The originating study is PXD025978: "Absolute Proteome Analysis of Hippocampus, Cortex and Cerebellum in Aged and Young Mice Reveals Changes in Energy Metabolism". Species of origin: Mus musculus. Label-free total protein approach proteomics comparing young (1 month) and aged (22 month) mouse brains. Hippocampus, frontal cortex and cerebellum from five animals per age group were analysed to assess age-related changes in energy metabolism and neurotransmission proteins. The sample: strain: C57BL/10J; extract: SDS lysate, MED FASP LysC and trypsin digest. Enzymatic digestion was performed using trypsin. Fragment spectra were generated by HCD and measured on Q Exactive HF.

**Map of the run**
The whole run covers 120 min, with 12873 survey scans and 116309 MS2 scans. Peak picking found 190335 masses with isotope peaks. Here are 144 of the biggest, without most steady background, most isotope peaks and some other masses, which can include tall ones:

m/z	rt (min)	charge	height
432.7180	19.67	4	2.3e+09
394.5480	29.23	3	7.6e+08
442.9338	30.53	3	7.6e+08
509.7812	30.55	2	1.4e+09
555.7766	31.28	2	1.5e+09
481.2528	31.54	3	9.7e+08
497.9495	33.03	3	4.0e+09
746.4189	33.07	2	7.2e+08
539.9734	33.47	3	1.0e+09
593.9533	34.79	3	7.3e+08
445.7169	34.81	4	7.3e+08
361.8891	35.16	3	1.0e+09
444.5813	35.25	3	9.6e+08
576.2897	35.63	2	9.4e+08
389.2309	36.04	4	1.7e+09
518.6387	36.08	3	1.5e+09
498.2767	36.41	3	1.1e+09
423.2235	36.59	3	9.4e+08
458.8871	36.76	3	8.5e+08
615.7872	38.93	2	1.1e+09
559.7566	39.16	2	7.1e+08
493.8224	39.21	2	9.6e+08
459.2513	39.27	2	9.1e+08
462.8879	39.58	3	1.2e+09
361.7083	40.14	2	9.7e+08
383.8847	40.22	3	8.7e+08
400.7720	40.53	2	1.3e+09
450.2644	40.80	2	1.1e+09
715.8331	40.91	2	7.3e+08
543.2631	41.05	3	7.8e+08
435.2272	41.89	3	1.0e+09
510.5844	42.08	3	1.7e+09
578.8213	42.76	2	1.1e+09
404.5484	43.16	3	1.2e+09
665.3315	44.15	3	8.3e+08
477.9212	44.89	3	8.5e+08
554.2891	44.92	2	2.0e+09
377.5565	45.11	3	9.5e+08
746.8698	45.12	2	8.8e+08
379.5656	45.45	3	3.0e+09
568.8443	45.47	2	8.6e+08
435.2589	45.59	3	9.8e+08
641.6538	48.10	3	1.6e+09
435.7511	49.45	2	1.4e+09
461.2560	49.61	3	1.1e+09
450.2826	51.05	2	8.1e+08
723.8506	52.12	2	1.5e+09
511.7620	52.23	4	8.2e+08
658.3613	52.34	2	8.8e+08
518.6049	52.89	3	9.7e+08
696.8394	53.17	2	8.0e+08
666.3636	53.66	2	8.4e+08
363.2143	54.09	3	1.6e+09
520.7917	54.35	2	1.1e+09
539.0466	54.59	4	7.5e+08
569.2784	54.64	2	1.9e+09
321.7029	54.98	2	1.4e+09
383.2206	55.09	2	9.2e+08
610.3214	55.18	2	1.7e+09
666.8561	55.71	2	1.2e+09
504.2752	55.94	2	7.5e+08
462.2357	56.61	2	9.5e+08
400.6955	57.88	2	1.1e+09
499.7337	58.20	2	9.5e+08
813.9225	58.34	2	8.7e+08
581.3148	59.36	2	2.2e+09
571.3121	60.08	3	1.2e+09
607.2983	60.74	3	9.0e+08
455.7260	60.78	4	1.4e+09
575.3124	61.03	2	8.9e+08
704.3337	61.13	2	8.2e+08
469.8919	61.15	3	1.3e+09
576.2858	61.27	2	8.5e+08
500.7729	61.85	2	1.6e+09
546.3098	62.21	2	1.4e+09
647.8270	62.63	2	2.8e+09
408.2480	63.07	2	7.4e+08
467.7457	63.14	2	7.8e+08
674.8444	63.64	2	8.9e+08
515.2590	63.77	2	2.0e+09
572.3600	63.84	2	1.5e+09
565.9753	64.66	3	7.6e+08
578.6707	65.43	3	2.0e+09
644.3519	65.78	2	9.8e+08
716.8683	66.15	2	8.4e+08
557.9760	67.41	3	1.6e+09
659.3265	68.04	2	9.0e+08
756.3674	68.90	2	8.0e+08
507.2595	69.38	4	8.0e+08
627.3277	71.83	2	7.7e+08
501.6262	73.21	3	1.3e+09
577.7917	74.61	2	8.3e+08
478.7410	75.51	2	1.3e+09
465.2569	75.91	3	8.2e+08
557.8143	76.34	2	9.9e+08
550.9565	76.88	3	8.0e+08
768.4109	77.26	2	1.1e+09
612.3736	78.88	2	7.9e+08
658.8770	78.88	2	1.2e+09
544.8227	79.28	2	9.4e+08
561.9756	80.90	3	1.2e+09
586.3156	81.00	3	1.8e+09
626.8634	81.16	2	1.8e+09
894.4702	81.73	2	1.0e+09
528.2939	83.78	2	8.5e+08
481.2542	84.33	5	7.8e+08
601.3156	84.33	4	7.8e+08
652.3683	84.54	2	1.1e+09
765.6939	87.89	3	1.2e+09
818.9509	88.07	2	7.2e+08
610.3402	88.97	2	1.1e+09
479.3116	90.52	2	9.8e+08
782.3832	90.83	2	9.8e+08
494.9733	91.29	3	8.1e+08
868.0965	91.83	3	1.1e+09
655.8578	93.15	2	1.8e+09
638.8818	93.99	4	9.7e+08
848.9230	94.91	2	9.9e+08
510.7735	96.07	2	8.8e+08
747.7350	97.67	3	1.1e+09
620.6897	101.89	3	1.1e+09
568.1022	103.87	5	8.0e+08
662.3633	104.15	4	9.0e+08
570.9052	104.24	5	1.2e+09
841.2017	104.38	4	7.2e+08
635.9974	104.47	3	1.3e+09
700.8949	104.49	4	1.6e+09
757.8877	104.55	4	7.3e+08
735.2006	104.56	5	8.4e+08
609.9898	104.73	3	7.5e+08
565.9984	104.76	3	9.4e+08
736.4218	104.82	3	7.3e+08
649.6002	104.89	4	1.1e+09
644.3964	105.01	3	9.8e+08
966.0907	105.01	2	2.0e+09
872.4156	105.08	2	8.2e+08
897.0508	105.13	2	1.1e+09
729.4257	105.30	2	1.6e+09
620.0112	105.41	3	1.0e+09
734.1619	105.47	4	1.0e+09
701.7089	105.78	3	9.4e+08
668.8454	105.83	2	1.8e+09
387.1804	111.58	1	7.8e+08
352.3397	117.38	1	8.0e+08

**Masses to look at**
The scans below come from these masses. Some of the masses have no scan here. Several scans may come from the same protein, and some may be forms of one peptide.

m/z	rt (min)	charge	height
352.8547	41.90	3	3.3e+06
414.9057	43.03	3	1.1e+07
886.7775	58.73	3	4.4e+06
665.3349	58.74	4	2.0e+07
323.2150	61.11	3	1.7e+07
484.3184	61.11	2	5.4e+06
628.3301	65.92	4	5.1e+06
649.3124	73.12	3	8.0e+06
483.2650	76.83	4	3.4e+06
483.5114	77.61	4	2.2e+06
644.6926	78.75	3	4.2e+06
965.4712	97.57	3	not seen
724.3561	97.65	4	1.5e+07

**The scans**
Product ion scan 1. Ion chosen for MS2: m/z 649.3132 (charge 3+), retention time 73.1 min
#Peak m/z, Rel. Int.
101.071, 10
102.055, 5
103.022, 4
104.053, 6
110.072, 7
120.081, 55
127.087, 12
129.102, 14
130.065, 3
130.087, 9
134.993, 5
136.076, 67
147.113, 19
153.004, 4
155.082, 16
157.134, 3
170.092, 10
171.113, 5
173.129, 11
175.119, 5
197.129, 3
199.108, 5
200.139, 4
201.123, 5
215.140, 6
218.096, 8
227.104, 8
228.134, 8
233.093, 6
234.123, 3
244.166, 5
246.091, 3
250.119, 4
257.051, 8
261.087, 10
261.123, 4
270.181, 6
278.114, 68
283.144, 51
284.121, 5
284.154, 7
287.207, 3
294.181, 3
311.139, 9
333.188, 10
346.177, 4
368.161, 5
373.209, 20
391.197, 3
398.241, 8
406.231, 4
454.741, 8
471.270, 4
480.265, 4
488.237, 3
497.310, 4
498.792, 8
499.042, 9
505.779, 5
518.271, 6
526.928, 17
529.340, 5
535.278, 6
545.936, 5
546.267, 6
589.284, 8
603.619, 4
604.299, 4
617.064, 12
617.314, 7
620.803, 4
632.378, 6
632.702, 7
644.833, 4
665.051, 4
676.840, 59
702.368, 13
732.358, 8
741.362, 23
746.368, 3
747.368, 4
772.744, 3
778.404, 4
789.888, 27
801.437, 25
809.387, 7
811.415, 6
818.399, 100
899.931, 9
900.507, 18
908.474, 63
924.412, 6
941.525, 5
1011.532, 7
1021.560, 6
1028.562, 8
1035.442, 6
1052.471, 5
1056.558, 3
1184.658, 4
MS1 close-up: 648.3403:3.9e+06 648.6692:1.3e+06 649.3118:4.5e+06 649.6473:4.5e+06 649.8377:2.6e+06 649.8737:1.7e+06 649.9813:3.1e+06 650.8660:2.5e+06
ID: FYGPEGPYGVFAGRDASR
Reliability: 90%
Source protein: Membrane-associated progesterone receptor component 1 (Pgrmc1, O55022)
Peak labels:
102.055,imm E
120.081,imm F
136.076,imm Y
175.119,y1
283.144,a2
311.139,b2
333.188,y3
368.161,b3
518.271,y10++
526.928,y15+++
545.936,y16+++
546.267,y16+++ iso1
676.840,y13++
732.358,y14-H2O++
741.362,y14++
789.888,y15++
809.387,y16-H2O++
818.399,y16++
899.931,y17++

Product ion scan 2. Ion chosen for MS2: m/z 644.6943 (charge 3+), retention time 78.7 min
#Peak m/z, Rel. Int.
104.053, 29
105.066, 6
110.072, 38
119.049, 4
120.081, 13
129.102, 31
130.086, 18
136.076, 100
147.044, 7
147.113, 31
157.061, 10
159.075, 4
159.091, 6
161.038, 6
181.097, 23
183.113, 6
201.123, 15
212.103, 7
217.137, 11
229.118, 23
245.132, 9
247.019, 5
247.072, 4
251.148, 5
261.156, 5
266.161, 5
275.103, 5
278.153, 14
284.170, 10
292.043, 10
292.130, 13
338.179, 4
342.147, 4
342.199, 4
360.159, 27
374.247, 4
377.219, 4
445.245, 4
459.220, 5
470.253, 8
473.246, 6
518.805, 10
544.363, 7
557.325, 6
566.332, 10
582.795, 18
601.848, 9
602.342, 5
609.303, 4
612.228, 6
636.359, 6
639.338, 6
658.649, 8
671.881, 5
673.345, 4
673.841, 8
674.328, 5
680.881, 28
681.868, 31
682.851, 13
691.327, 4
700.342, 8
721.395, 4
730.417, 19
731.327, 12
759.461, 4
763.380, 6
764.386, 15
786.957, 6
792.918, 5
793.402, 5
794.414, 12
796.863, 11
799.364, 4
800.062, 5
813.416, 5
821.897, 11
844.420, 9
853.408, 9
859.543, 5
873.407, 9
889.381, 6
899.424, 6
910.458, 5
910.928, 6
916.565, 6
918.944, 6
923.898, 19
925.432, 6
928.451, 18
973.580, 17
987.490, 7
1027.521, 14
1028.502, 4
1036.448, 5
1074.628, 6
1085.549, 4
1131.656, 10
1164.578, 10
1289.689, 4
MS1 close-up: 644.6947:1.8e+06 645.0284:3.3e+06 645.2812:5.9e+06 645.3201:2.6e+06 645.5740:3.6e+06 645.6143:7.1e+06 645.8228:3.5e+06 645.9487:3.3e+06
ID: LDMLVASAGTGGTITGIARK
Reliability: 99%
Source protein: Cystathionine beta-synthase (Cbs, Q91WT9)
Peak labels:
104.053,imm M
129.102,y1-H2O
130.086,y1-NH3
147.113,y1
201.123,a2
229.118,b2
342.147,b3-H2O
360.159,b3
374.247,y3
473.246,b4
544.363,y5
557.325,y12-H2O++
566.332,y12++
601.848,y13++
636.359,y14-H2O++
671.881,y15-H2O++
680.881,y15++
730.417,y16++
786.957,y17++
859.543,y8
916.565,y9
973.580,y10
1074.628,y11
1131.656,y12

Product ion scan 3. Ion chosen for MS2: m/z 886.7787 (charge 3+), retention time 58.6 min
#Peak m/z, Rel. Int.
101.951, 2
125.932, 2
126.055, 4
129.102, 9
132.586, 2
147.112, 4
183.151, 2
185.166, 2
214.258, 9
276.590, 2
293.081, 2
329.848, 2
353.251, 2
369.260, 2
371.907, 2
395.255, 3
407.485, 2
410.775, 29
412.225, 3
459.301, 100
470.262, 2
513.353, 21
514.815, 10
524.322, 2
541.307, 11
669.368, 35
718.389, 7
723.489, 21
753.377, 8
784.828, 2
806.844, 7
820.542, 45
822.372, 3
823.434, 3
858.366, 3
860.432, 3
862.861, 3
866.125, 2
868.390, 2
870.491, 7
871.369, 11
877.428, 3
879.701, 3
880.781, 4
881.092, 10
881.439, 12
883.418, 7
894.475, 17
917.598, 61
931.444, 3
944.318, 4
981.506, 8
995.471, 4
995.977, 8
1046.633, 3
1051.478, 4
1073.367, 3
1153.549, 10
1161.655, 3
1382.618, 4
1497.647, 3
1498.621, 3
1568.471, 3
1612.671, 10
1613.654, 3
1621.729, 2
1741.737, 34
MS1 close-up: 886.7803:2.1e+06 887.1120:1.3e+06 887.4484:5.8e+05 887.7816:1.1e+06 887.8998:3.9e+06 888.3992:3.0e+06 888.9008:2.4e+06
ID: IVRGDQPGASGDNDDDEPPPLPRLK
Reliability: 99%
Source protein: Membrane-associated progesterone receptor component 1 (Pgrmc1, O55022)
Peak labels:
129.102,y1-H2O
147.112,y1
185.166,a2
369.260,b3
410.775,y7++
412.225,b8++
459.301,y8++
513.353,y4
514.815,y9-H2O++
541.307,b5
669.368,b6
723.489,y6
753.377,y13++
806.844,b16++
820.542,y7
823.434,b8
862.861,b17-NH3++
871.369,b17++
880.781,precursor-H2O+++
881.092,precursor-NH3+++
894.475,b9
917.598,y8
981.506,b10
995.471,y19++
995.977,y19++ iso1
1046.633,y9
1153.549,b12
1161.655,y10
1382.618,b14
1497.647,b15
1612.671,b16
1741.737,b17

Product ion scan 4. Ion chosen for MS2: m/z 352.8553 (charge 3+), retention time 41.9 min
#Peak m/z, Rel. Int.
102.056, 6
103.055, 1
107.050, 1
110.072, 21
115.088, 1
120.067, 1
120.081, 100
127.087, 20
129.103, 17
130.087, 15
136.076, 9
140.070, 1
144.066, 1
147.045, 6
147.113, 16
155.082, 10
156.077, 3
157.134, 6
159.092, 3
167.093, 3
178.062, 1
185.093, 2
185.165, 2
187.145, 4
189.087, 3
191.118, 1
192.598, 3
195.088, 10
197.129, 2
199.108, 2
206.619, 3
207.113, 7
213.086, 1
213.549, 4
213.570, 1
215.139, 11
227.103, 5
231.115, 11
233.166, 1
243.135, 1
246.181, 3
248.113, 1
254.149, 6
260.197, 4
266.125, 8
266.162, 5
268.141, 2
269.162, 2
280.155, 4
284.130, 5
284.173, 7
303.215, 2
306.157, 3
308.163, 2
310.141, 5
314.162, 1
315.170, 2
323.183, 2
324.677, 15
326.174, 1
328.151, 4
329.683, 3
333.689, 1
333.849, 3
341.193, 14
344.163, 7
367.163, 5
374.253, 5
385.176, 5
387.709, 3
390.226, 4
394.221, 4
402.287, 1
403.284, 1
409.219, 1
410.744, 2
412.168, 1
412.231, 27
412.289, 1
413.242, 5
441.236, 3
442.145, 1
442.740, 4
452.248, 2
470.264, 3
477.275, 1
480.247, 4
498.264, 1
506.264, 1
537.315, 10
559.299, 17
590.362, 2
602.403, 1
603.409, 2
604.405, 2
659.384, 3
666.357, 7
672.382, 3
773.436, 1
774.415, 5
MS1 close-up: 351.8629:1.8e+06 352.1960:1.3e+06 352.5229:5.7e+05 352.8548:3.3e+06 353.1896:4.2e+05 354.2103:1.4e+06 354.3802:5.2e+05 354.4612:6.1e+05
ID: GPETLFAGHK
Reliability: 99%
Source protein: Neurexin-2 (Nrxn2, E9Q7X7)
Peak labels:
102.056,imm E
110.072,imm H
120.081,imm F
127.087,a2
129.103,y1-H2O
130.087,y1-NH3
147.113,y1
155.082,b2
167.093,internal GH-CO
187.145,internal TL-CO
195.088,internal GH
197.129,internal TL-H2O
199.108,internal PE-CO
206.619,y4++
215.139,internal TL
227.103,internal PE
266.125,internal AGH
266.162,y2-H2O
280.155,y5++
284.173,y2
310.141,internal PET-H2O
323.183,y3-H2O
328.151,internal PET
333.849,y9+++
341.193,y3
367.163,b4-H2O
385.176,b4
394.221,y4-H2O
412.231,y4
441.236,internal PETL
442.740,y8-H2O++
480.247,b5-H2O
559.299,y5
672.382,y6
773.436,y7

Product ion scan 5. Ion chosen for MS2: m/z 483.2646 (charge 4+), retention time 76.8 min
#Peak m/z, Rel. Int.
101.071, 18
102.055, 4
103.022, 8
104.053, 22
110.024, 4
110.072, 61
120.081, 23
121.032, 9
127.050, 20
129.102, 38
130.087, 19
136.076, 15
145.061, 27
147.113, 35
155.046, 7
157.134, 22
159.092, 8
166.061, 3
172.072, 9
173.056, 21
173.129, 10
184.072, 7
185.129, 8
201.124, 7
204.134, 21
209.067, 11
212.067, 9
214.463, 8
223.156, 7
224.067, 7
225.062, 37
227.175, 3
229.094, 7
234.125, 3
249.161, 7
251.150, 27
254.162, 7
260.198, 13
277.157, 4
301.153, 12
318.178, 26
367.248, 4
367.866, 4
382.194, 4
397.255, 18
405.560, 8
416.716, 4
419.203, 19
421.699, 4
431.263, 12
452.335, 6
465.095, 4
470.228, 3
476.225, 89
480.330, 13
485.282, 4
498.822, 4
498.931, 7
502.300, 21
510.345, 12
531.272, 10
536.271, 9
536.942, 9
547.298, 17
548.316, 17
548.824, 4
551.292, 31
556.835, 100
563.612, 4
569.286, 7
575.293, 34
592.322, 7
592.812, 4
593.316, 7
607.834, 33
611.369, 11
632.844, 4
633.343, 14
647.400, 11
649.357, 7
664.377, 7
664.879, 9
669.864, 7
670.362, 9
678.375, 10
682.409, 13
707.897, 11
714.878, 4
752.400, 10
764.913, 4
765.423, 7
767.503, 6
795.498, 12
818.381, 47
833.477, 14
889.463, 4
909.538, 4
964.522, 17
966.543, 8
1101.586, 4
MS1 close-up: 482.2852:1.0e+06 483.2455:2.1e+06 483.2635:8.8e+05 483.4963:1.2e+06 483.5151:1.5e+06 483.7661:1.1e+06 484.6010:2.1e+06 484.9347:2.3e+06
ID: RFDGVQDPRILMAINGK
Reliability: 99%
Source protein: Membrane-associated progesterone receptor component 1 (Pgrmc1, O55022)
Peak labels:
101.071,imm Q
104.053,imm M
120.081,imm F
129.102,y1-H2O
130.087,y1-NH3
147.113,y1
204.134,y2
301.153,y3-NH3
318.178,y3
367.248,internal PRI
419.203,b3
431.263,y4
476.225,b4
480.330,internal PRIL
502.300,y5
536.271,b9++
547.298,a5
548.316,y10-NH3++
556.835,y10++
575.293,b5
592.812,b10++
611.369,internal PRILM
633.343,y6
649.357,b11++
669.864,y12-NH3++
670.362,y12-NH3++ iso1
678.375,y12++
682.409,internal PRILMA
714.878,b12++
818.381,b7

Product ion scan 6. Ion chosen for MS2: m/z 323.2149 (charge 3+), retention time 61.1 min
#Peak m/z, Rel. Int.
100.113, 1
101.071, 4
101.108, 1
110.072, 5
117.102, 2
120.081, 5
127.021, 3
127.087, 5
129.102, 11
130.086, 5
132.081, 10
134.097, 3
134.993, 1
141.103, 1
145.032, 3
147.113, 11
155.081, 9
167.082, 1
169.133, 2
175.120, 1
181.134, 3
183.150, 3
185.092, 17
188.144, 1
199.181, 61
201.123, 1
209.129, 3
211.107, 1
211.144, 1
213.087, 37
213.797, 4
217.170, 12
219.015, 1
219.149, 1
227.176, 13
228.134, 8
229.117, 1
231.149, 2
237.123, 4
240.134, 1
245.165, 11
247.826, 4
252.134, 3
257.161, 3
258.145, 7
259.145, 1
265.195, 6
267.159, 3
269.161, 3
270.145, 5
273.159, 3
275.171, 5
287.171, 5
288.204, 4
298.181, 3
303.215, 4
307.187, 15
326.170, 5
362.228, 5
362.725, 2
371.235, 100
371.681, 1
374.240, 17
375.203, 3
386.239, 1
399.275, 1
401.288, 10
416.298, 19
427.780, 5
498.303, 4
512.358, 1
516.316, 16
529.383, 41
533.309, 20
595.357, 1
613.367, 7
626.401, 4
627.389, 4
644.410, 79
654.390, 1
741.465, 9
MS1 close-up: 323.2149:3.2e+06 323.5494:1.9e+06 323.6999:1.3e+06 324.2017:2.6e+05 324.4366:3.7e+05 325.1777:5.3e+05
ID: ILPDILRK
Reliability: 99%
Source protein: Cystathionine beta-synthase (Cbs, Q91WT9)
Peak labels:
101.108,imm K
129.102,y1-H2O
130.086,y1-NH3
147.113,y1
183.150,internal LP-CO
185.092,internal PD-CO
199.181,a2
201.123,internal DI-CO
211.144,internal LP
213.087,internal PD
227.176,b2
229.117,internal DI
247.826,y6+++
265.195,y4++
303.215,y2
326.170,internal LPD
362.228,y6-H2O++
362.725,y6-NH3++
371.235,y6++
399.275,y3-NH3
416.298,y3
427.780,y7++
498.303,internal DILR
512.358,y4-NH3
529.383,y4
595.357,internal PDILR
626.401,y5-H2O
627.389,y5-NH3
644.410,y5
741.465,y6

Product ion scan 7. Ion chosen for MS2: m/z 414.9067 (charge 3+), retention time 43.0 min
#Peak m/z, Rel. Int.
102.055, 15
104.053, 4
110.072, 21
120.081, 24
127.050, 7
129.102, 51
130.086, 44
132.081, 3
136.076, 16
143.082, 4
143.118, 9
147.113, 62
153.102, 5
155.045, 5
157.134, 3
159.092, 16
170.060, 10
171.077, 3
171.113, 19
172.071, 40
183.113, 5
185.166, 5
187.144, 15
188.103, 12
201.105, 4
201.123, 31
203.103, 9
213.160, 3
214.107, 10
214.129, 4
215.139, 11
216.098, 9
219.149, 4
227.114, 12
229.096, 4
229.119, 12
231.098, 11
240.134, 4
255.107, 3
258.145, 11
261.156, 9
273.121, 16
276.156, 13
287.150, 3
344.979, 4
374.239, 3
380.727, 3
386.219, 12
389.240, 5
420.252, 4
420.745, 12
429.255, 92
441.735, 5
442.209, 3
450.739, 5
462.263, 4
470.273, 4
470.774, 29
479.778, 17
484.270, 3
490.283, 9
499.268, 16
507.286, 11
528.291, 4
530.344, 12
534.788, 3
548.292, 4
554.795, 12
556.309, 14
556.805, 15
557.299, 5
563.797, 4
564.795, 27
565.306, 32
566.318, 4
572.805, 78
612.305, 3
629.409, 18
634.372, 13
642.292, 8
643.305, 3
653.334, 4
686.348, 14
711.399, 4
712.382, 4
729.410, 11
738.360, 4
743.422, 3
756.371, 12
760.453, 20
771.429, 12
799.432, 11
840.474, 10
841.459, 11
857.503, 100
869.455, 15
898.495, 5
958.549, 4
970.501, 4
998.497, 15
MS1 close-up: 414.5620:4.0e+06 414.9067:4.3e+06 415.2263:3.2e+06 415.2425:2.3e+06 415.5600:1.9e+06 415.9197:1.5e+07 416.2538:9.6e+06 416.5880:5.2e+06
ID: IGNTPMVRINK
Reliability: 99%
Source protein: Cystathionine beta-synthase (Cbs, Q91WT9)
Peak labels:
104.053,imm M
129.102,y1-H2O
130.086,y1-NH3
143.118,a2
147.113,y1
153.102,b2-H2O
171.113,b2
172.071,internal GN
188.103,internal NT-CO
216.098,internal NT
255.107,internal GNT-H2O
261.156,y2
273.121,internal GNT
374.239,y3
380.727,y6++
420.745,y7-NH3++
429.255,y7++
470.774,y8-H2O++
479.778,y8++
484.270,internal PMVR
528.291,y9-NH3++
530.344,y4
556.309,y10-H2O++
556.805,y10-NH3++
565.306,y10++
629.409,y5
711.399,internal PMVRIN
743.422,y6-NH3
760.453,y6
840.474,y7-NH3
857.503,y7
958.549,y8
Another precursor seems to contribute: LTEVLTDSHVK, charge 3, m/z 414.56; its peaks: b2 215.139, y4 470.273, y6 686.348, y7 799.432, y8 898.495

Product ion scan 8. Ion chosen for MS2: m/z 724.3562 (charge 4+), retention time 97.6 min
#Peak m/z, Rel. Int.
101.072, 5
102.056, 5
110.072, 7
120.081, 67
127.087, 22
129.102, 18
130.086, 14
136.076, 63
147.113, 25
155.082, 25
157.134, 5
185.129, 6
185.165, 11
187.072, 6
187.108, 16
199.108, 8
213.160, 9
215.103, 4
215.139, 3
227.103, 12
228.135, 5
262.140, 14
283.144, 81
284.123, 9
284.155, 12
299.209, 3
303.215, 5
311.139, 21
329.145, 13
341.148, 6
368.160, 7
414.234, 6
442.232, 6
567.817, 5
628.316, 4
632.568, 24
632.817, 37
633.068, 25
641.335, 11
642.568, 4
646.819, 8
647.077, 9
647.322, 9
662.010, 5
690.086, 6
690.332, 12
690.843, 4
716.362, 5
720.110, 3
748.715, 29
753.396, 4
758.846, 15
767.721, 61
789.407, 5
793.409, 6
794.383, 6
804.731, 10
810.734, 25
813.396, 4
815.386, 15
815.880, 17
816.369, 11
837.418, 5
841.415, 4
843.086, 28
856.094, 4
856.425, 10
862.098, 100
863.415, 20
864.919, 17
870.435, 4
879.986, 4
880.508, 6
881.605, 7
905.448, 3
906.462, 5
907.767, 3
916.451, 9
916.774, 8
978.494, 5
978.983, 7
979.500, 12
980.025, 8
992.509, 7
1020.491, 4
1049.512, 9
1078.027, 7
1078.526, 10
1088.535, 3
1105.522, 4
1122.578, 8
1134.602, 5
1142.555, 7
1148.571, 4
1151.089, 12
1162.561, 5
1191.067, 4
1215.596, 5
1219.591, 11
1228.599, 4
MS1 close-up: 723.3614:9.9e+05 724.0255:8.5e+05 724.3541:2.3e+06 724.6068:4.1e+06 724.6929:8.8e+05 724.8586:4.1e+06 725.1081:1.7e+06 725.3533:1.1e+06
Relative to scan 1, this peptide measures about 948.48 Da heavier. Recurring here: scan 1's b2 and b3. Shifted by that mass, divided by the ion's charge: that scan's y10++ to 992.509 (y19++ here), y13++ to 1151.089 (y22++ here), y14++ to 1215.596 (y23++ here), y15+++ to 843.086 (y24+++ here), y16+++ to 862.098 (y25+++ here).
ID: FYGPEGPYGVFAGRDASRGLATFCLDK
Reliability: 90%
Source protein: Membrane-associated progesterone receptor component 1 (Pgrmc1, O55022)
Peak labels:
102.056,imm E
120.081,imm F
127.087,internal GP-CO
129.102,y1-H2O
130.086,y1-NH3
136.076,imm Y
147.113,y1
155.082,internal GP
157.134,internal LA-CO
185.129,internal LA
187.072,internal EG
199.108,internal PE-CO
227.103,internal PE
262.140,y2
283.144,a2
284.123,internal GPE
311.139,b2
341.148,internal GPEG
368.160,b3
632.568,y24++++
632.817,y12-NH3++
641.335,y12++
646.819,y25++++
662.010,y19+++
690.332,y13-NH3++
716.362,y20+++
748.715,y21+++
767.721,y22+++
810.734,y23+++
843.086,y24+++
862.098,y25+++
905.448,y17-H2O++
916.451,y26+++
916.774,b26+++
992.509,y19++
1049.512,b20++
1122.578,y21++
1142.555,y22-NH3++
1151.089,y22++
1215.596,y23++

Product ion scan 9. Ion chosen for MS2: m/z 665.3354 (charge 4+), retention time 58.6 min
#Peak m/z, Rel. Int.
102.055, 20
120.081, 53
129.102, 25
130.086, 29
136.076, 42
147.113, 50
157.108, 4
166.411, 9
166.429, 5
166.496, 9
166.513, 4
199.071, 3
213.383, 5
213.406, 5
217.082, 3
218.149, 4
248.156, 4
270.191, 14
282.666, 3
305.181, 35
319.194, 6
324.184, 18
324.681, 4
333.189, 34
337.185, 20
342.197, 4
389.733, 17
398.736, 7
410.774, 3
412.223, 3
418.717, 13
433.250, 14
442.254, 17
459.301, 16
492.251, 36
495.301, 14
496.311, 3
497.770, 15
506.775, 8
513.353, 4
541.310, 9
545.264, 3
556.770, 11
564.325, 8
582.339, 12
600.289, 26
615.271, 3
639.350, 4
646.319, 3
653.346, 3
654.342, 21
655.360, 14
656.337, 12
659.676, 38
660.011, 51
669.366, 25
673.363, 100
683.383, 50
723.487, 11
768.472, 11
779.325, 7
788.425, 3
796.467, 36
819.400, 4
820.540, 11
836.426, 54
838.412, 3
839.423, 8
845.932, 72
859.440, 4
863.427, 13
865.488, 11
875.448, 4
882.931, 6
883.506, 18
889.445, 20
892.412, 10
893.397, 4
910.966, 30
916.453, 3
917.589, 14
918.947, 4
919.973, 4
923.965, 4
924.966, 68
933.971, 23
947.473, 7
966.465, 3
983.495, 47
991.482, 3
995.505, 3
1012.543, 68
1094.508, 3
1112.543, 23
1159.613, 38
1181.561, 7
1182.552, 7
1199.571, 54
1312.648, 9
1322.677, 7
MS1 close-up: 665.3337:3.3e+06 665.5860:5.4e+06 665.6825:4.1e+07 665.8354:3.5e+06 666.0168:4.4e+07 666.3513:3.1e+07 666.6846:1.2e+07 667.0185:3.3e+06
The same neutral mass as scan 3, at another charge and at about the same time. The peaks in common include that scan's b8++, y1, y4, y6, y7, y7++, y8 and y8++.
ID: IVRGDQPGASGDNDDDEPPPLPRLK
Reliability: 90%
Source protein: Membrane-associated progesterone receptor component 1 (Pgrmc1, O55022)
Peak labels:
102.055,imm E
129.102,y1-H2O
130.086,y1-NH3
147.113,y1
410.774,y7++
412.223,b8++
459.301,y8++
513.353,y4
541.310,b5
669.366,b6
723.487,y6
820.540,y7
882.931,y16++
917.589,y8
Another precursor seems to contribute: RIPQSTLSEFYPRDSAK, charge 3, m/z 665.68; its peaks: y2 218.149, b2 270.191, y3 305.181, b4 495.301, b5 582.339, y6 673.363, b6 683.383, b7 796.467, y7 836.426, b8 883.506, y8 983.495, b9 1012.543, y9 1112.543, b10 1159.613, y10 1199.571, y11 1312.648, b11 1322.677

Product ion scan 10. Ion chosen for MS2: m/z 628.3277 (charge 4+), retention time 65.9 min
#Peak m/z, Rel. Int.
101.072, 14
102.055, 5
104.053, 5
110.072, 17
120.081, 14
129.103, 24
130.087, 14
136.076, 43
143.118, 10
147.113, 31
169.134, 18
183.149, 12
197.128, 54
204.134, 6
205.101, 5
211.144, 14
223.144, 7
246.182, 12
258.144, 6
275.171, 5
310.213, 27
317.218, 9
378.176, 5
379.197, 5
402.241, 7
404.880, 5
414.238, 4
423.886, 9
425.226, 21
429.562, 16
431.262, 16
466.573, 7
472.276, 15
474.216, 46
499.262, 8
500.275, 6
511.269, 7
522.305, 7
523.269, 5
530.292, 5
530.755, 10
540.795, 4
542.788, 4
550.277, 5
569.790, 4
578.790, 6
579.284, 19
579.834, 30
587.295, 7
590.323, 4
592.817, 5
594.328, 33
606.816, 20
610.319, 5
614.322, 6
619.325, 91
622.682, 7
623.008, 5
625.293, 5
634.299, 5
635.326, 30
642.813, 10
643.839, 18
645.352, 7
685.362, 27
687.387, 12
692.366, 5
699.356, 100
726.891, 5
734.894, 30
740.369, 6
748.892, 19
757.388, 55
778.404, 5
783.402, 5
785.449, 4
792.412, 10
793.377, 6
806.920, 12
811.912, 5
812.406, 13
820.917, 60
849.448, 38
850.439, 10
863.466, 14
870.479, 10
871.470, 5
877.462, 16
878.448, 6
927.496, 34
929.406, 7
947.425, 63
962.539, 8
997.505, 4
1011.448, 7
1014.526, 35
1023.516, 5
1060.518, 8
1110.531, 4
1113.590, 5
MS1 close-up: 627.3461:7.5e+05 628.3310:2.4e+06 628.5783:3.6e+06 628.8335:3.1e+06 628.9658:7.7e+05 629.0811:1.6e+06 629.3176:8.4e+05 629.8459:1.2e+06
ID: IGGRDQGRPFQGQVSGLYYNGLK
Reliability: 99%
Source protein: Neurexin-2 (Nrxn2, E9Q7X7)
Peak labels:
101.072,imm Q
120.081,imm F
129.103,y1-H2O
130.087,y1-NH3
136.076,imm Y
143.118,a2
147.113,y1
258.144,internal SGL
317.218,y3
379.197,y6++
404.880,b11+++
414.238,y4-NH3
423.886,b12+++
431.262,y4
466.573,b13+++
499.262,b5
542.788,b10++
594.328,y5
606.816,b11++
635.326,b12++
699.356,b13++
740.369,y6-NH3
748.892,b14++
757.388,y6
778.404,y14-H2O++
783.402,b15-H2O++
792.412,b15++
811.912,b16-H2O++
812.406,b16-NH3++
820.917,b16++
870.479,y7
877.462,b17++
927.496,y8
997.505,y9-NH3
1014.526,y9
1113.590,y10

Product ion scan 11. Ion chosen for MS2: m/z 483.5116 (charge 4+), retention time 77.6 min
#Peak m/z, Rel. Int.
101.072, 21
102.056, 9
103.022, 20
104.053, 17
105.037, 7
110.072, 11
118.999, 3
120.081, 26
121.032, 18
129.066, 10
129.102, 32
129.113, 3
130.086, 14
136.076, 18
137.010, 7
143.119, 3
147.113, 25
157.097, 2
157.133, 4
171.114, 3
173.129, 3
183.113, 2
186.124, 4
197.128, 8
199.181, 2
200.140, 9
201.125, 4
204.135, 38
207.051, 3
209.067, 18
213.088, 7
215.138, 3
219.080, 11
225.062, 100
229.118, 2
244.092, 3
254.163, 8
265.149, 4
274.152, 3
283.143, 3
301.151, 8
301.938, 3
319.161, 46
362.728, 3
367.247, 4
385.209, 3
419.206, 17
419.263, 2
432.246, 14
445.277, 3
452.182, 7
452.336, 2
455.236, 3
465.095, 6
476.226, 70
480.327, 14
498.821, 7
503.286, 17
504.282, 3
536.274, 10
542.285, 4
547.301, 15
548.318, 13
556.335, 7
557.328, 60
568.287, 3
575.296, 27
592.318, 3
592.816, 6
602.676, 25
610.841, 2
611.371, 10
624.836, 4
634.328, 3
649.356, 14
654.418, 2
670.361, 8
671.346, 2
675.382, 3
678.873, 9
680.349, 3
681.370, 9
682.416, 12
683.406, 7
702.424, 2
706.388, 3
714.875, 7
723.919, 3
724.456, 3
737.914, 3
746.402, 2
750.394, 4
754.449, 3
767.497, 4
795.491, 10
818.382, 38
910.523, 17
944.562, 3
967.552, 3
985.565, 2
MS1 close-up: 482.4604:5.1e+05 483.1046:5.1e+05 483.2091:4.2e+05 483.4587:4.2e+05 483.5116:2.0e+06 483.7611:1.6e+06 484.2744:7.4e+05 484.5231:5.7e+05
Relative to scan 5, this peptide measures about 0.99 Da heavier. Recurring here: that scan's b5, b7, b9++, b10++, b11++, b12++, y1 and y2. Moved by the same mass, divided by the ion's charge: scan 5's y3 to 319.161, y4 to 432.246, y5 to 503.286, y6 to 634.328, y10++ to 557.328.
ID: RFDGVQDPRILMAIN(deam)GK
Reliability: 99%
Source protein: Membrane-associated progesterone receptor component 1 (Pgrmc1, O55022)
Peak labels:
101.072,imm Q
104.053,imm M
120.081,imm F
129.102,y1-H2O
129.113,a1
130.086,y1-NH3
147.113,y1
157.097,internal GV
186.124,y2-H2O
201.125,internal IN(deam)-CO
204.135,y2
213.088,internal DP
229.118,internal IN(deam)
244.092,internal QD
254.163,internal PR
301.151,y3-H2O
319.161,y3
367.247,internal PRI
419.206,b3
432.246,y4
476.226,b4
480.327,internal PRIL
503.286,y5
536.274,b9++
547.301,a5
557.328,y10++
575.296,b5
592.318,y16+++
592.816,b10++
611.371,internal PRILM
634.328,y6
649.356,b11++
670.361,y12-NH3++
678.873,y12++
714.875,b12++
750.394,b13++
818.382,b7

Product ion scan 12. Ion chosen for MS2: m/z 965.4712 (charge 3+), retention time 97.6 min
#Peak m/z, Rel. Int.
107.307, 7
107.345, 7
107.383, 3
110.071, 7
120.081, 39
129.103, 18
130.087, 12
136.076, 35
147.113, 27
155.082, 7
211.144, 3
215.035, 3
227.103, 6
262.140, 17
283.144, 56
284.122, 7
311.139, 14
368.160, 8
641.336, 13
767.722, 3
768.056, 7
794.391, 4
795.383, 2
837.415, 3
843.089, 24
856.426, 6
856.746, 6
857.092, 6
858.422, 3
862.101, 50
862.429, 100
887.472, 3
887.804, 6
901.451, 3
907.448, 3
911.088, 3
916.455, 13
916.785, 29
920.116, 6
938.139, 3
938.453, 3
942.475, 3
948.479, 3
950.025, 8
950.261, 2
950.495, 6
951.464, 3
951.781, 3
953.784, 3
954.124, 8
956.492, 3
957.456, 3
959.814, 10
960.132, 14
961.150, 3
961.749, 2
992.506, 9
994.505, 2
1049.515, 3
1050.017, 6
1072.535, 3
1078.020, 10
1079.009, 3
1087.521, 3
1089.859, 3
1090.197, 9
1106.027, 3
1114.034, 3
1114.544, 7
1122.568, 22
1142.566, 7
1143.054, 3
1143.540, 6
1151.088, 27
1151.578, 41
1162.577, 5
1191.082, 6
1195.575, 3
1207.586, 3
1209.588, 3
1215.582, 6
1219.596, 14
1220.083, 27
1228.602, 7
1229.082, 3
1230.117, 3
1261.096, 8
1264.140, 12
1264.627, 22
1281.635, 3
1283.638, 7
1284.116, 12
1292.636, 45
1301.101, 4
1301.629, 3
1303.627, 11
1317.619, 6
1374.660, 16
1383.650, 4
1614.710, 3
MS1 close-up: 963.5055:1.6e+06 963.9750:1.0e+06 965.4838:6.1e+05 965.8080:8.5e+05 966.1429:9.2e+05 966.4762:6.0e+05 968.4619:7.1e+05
Same neutral mass as scan 8, in a different charge state and at about the same time. The peaks in common include that scan's y1, y2, y12++, y19++, y21++, y22++, y23++ and y24+++.
ID: FYGPEGPYGVFAGRDASRGLATFCLDK
Reliability: 90%
Source protein: Membrane-associated progesterone receptor component 1 (Pgrmc1, O55022)
Peak labels:
120.081,imm F
129.103,y1-H2O
130.087,y1-NH3
136.076,imm Y
147.113,y1
262.140,y2
283.144,a2
284.122,internal GPE
311.139,b2
368.160,b3
641.336,y12++
843.089,y24+++
992.506,y19++
1049.515,b20++
1050.017,b20++ iso1
1122.568,y21++
1142.566,y22-NH3++
1151.088,y22++
1215.582,y23++
1264.140,y24++
1264.627,y12-NH3
1283.638,y25-H2O++
1284.116,y25-NH3++
1292.636,y25++
1374.660,b26++

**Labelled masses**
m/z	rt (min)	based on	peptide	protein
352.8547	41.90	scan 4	GPETLFAGHK	Nrxn2
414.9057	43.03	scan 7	IGNTPMVRINK	Cbs
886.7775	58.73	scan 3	IVRGDQPGASGDNDDDEPPPLPRLK	Pgrmc1
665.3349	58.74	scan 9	IVRGDQPGASGDNDDDEPPPLPRLK	Pgrmc1
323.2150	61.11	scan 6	ILPDILRK	Cbs
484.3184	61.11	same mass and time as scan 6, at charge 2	ILPDILRK	Cbs
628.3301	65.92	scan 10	IGGRDQGRPFQGQVSGLYYNGLK	Nrxn2
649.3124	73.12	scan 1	FYGPEGPYGVFAGRDASR	Pgrmc1
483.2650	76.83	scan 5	RFDGVQDPRILMAINGK	Pgrmc1
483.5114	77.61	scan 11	RFDGVQDPRILMAIN(deam)GK	Pgrmc1
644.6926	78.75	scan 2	LDMLVASAGTGGTITGIARK	Cbs
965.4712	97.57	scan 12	FYGPEGPYGVFAGRDASRGLATFCLDK	Pgrmc1
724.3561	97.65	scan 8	FYGPEGPYGVFAGRDASRGLATFCLDK	Pgrmc1

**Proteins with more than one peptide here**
- Scans 1, 3, 5, 8, 9, 11 and 12: 4 peptides of Membrane-associated progesterone receptor component 1 (Pgrmc1, O55022). These scans cover residues 45-69, 80-96 and 106-132 of its 195 residues.
- Scans 2, 6 and 7: 3 peptides of Cystathionine beta-synthase (Cbs, Q91WT9). These scans cover residues 73-91 and 245-264 of its 561 residues.
- Scans 4 and 10: 2 peptides of Neurexin-2 (Nrxn2, E9Q7X7). These scans cover residues 808-817 and 1297-1319 of its 1710 residues.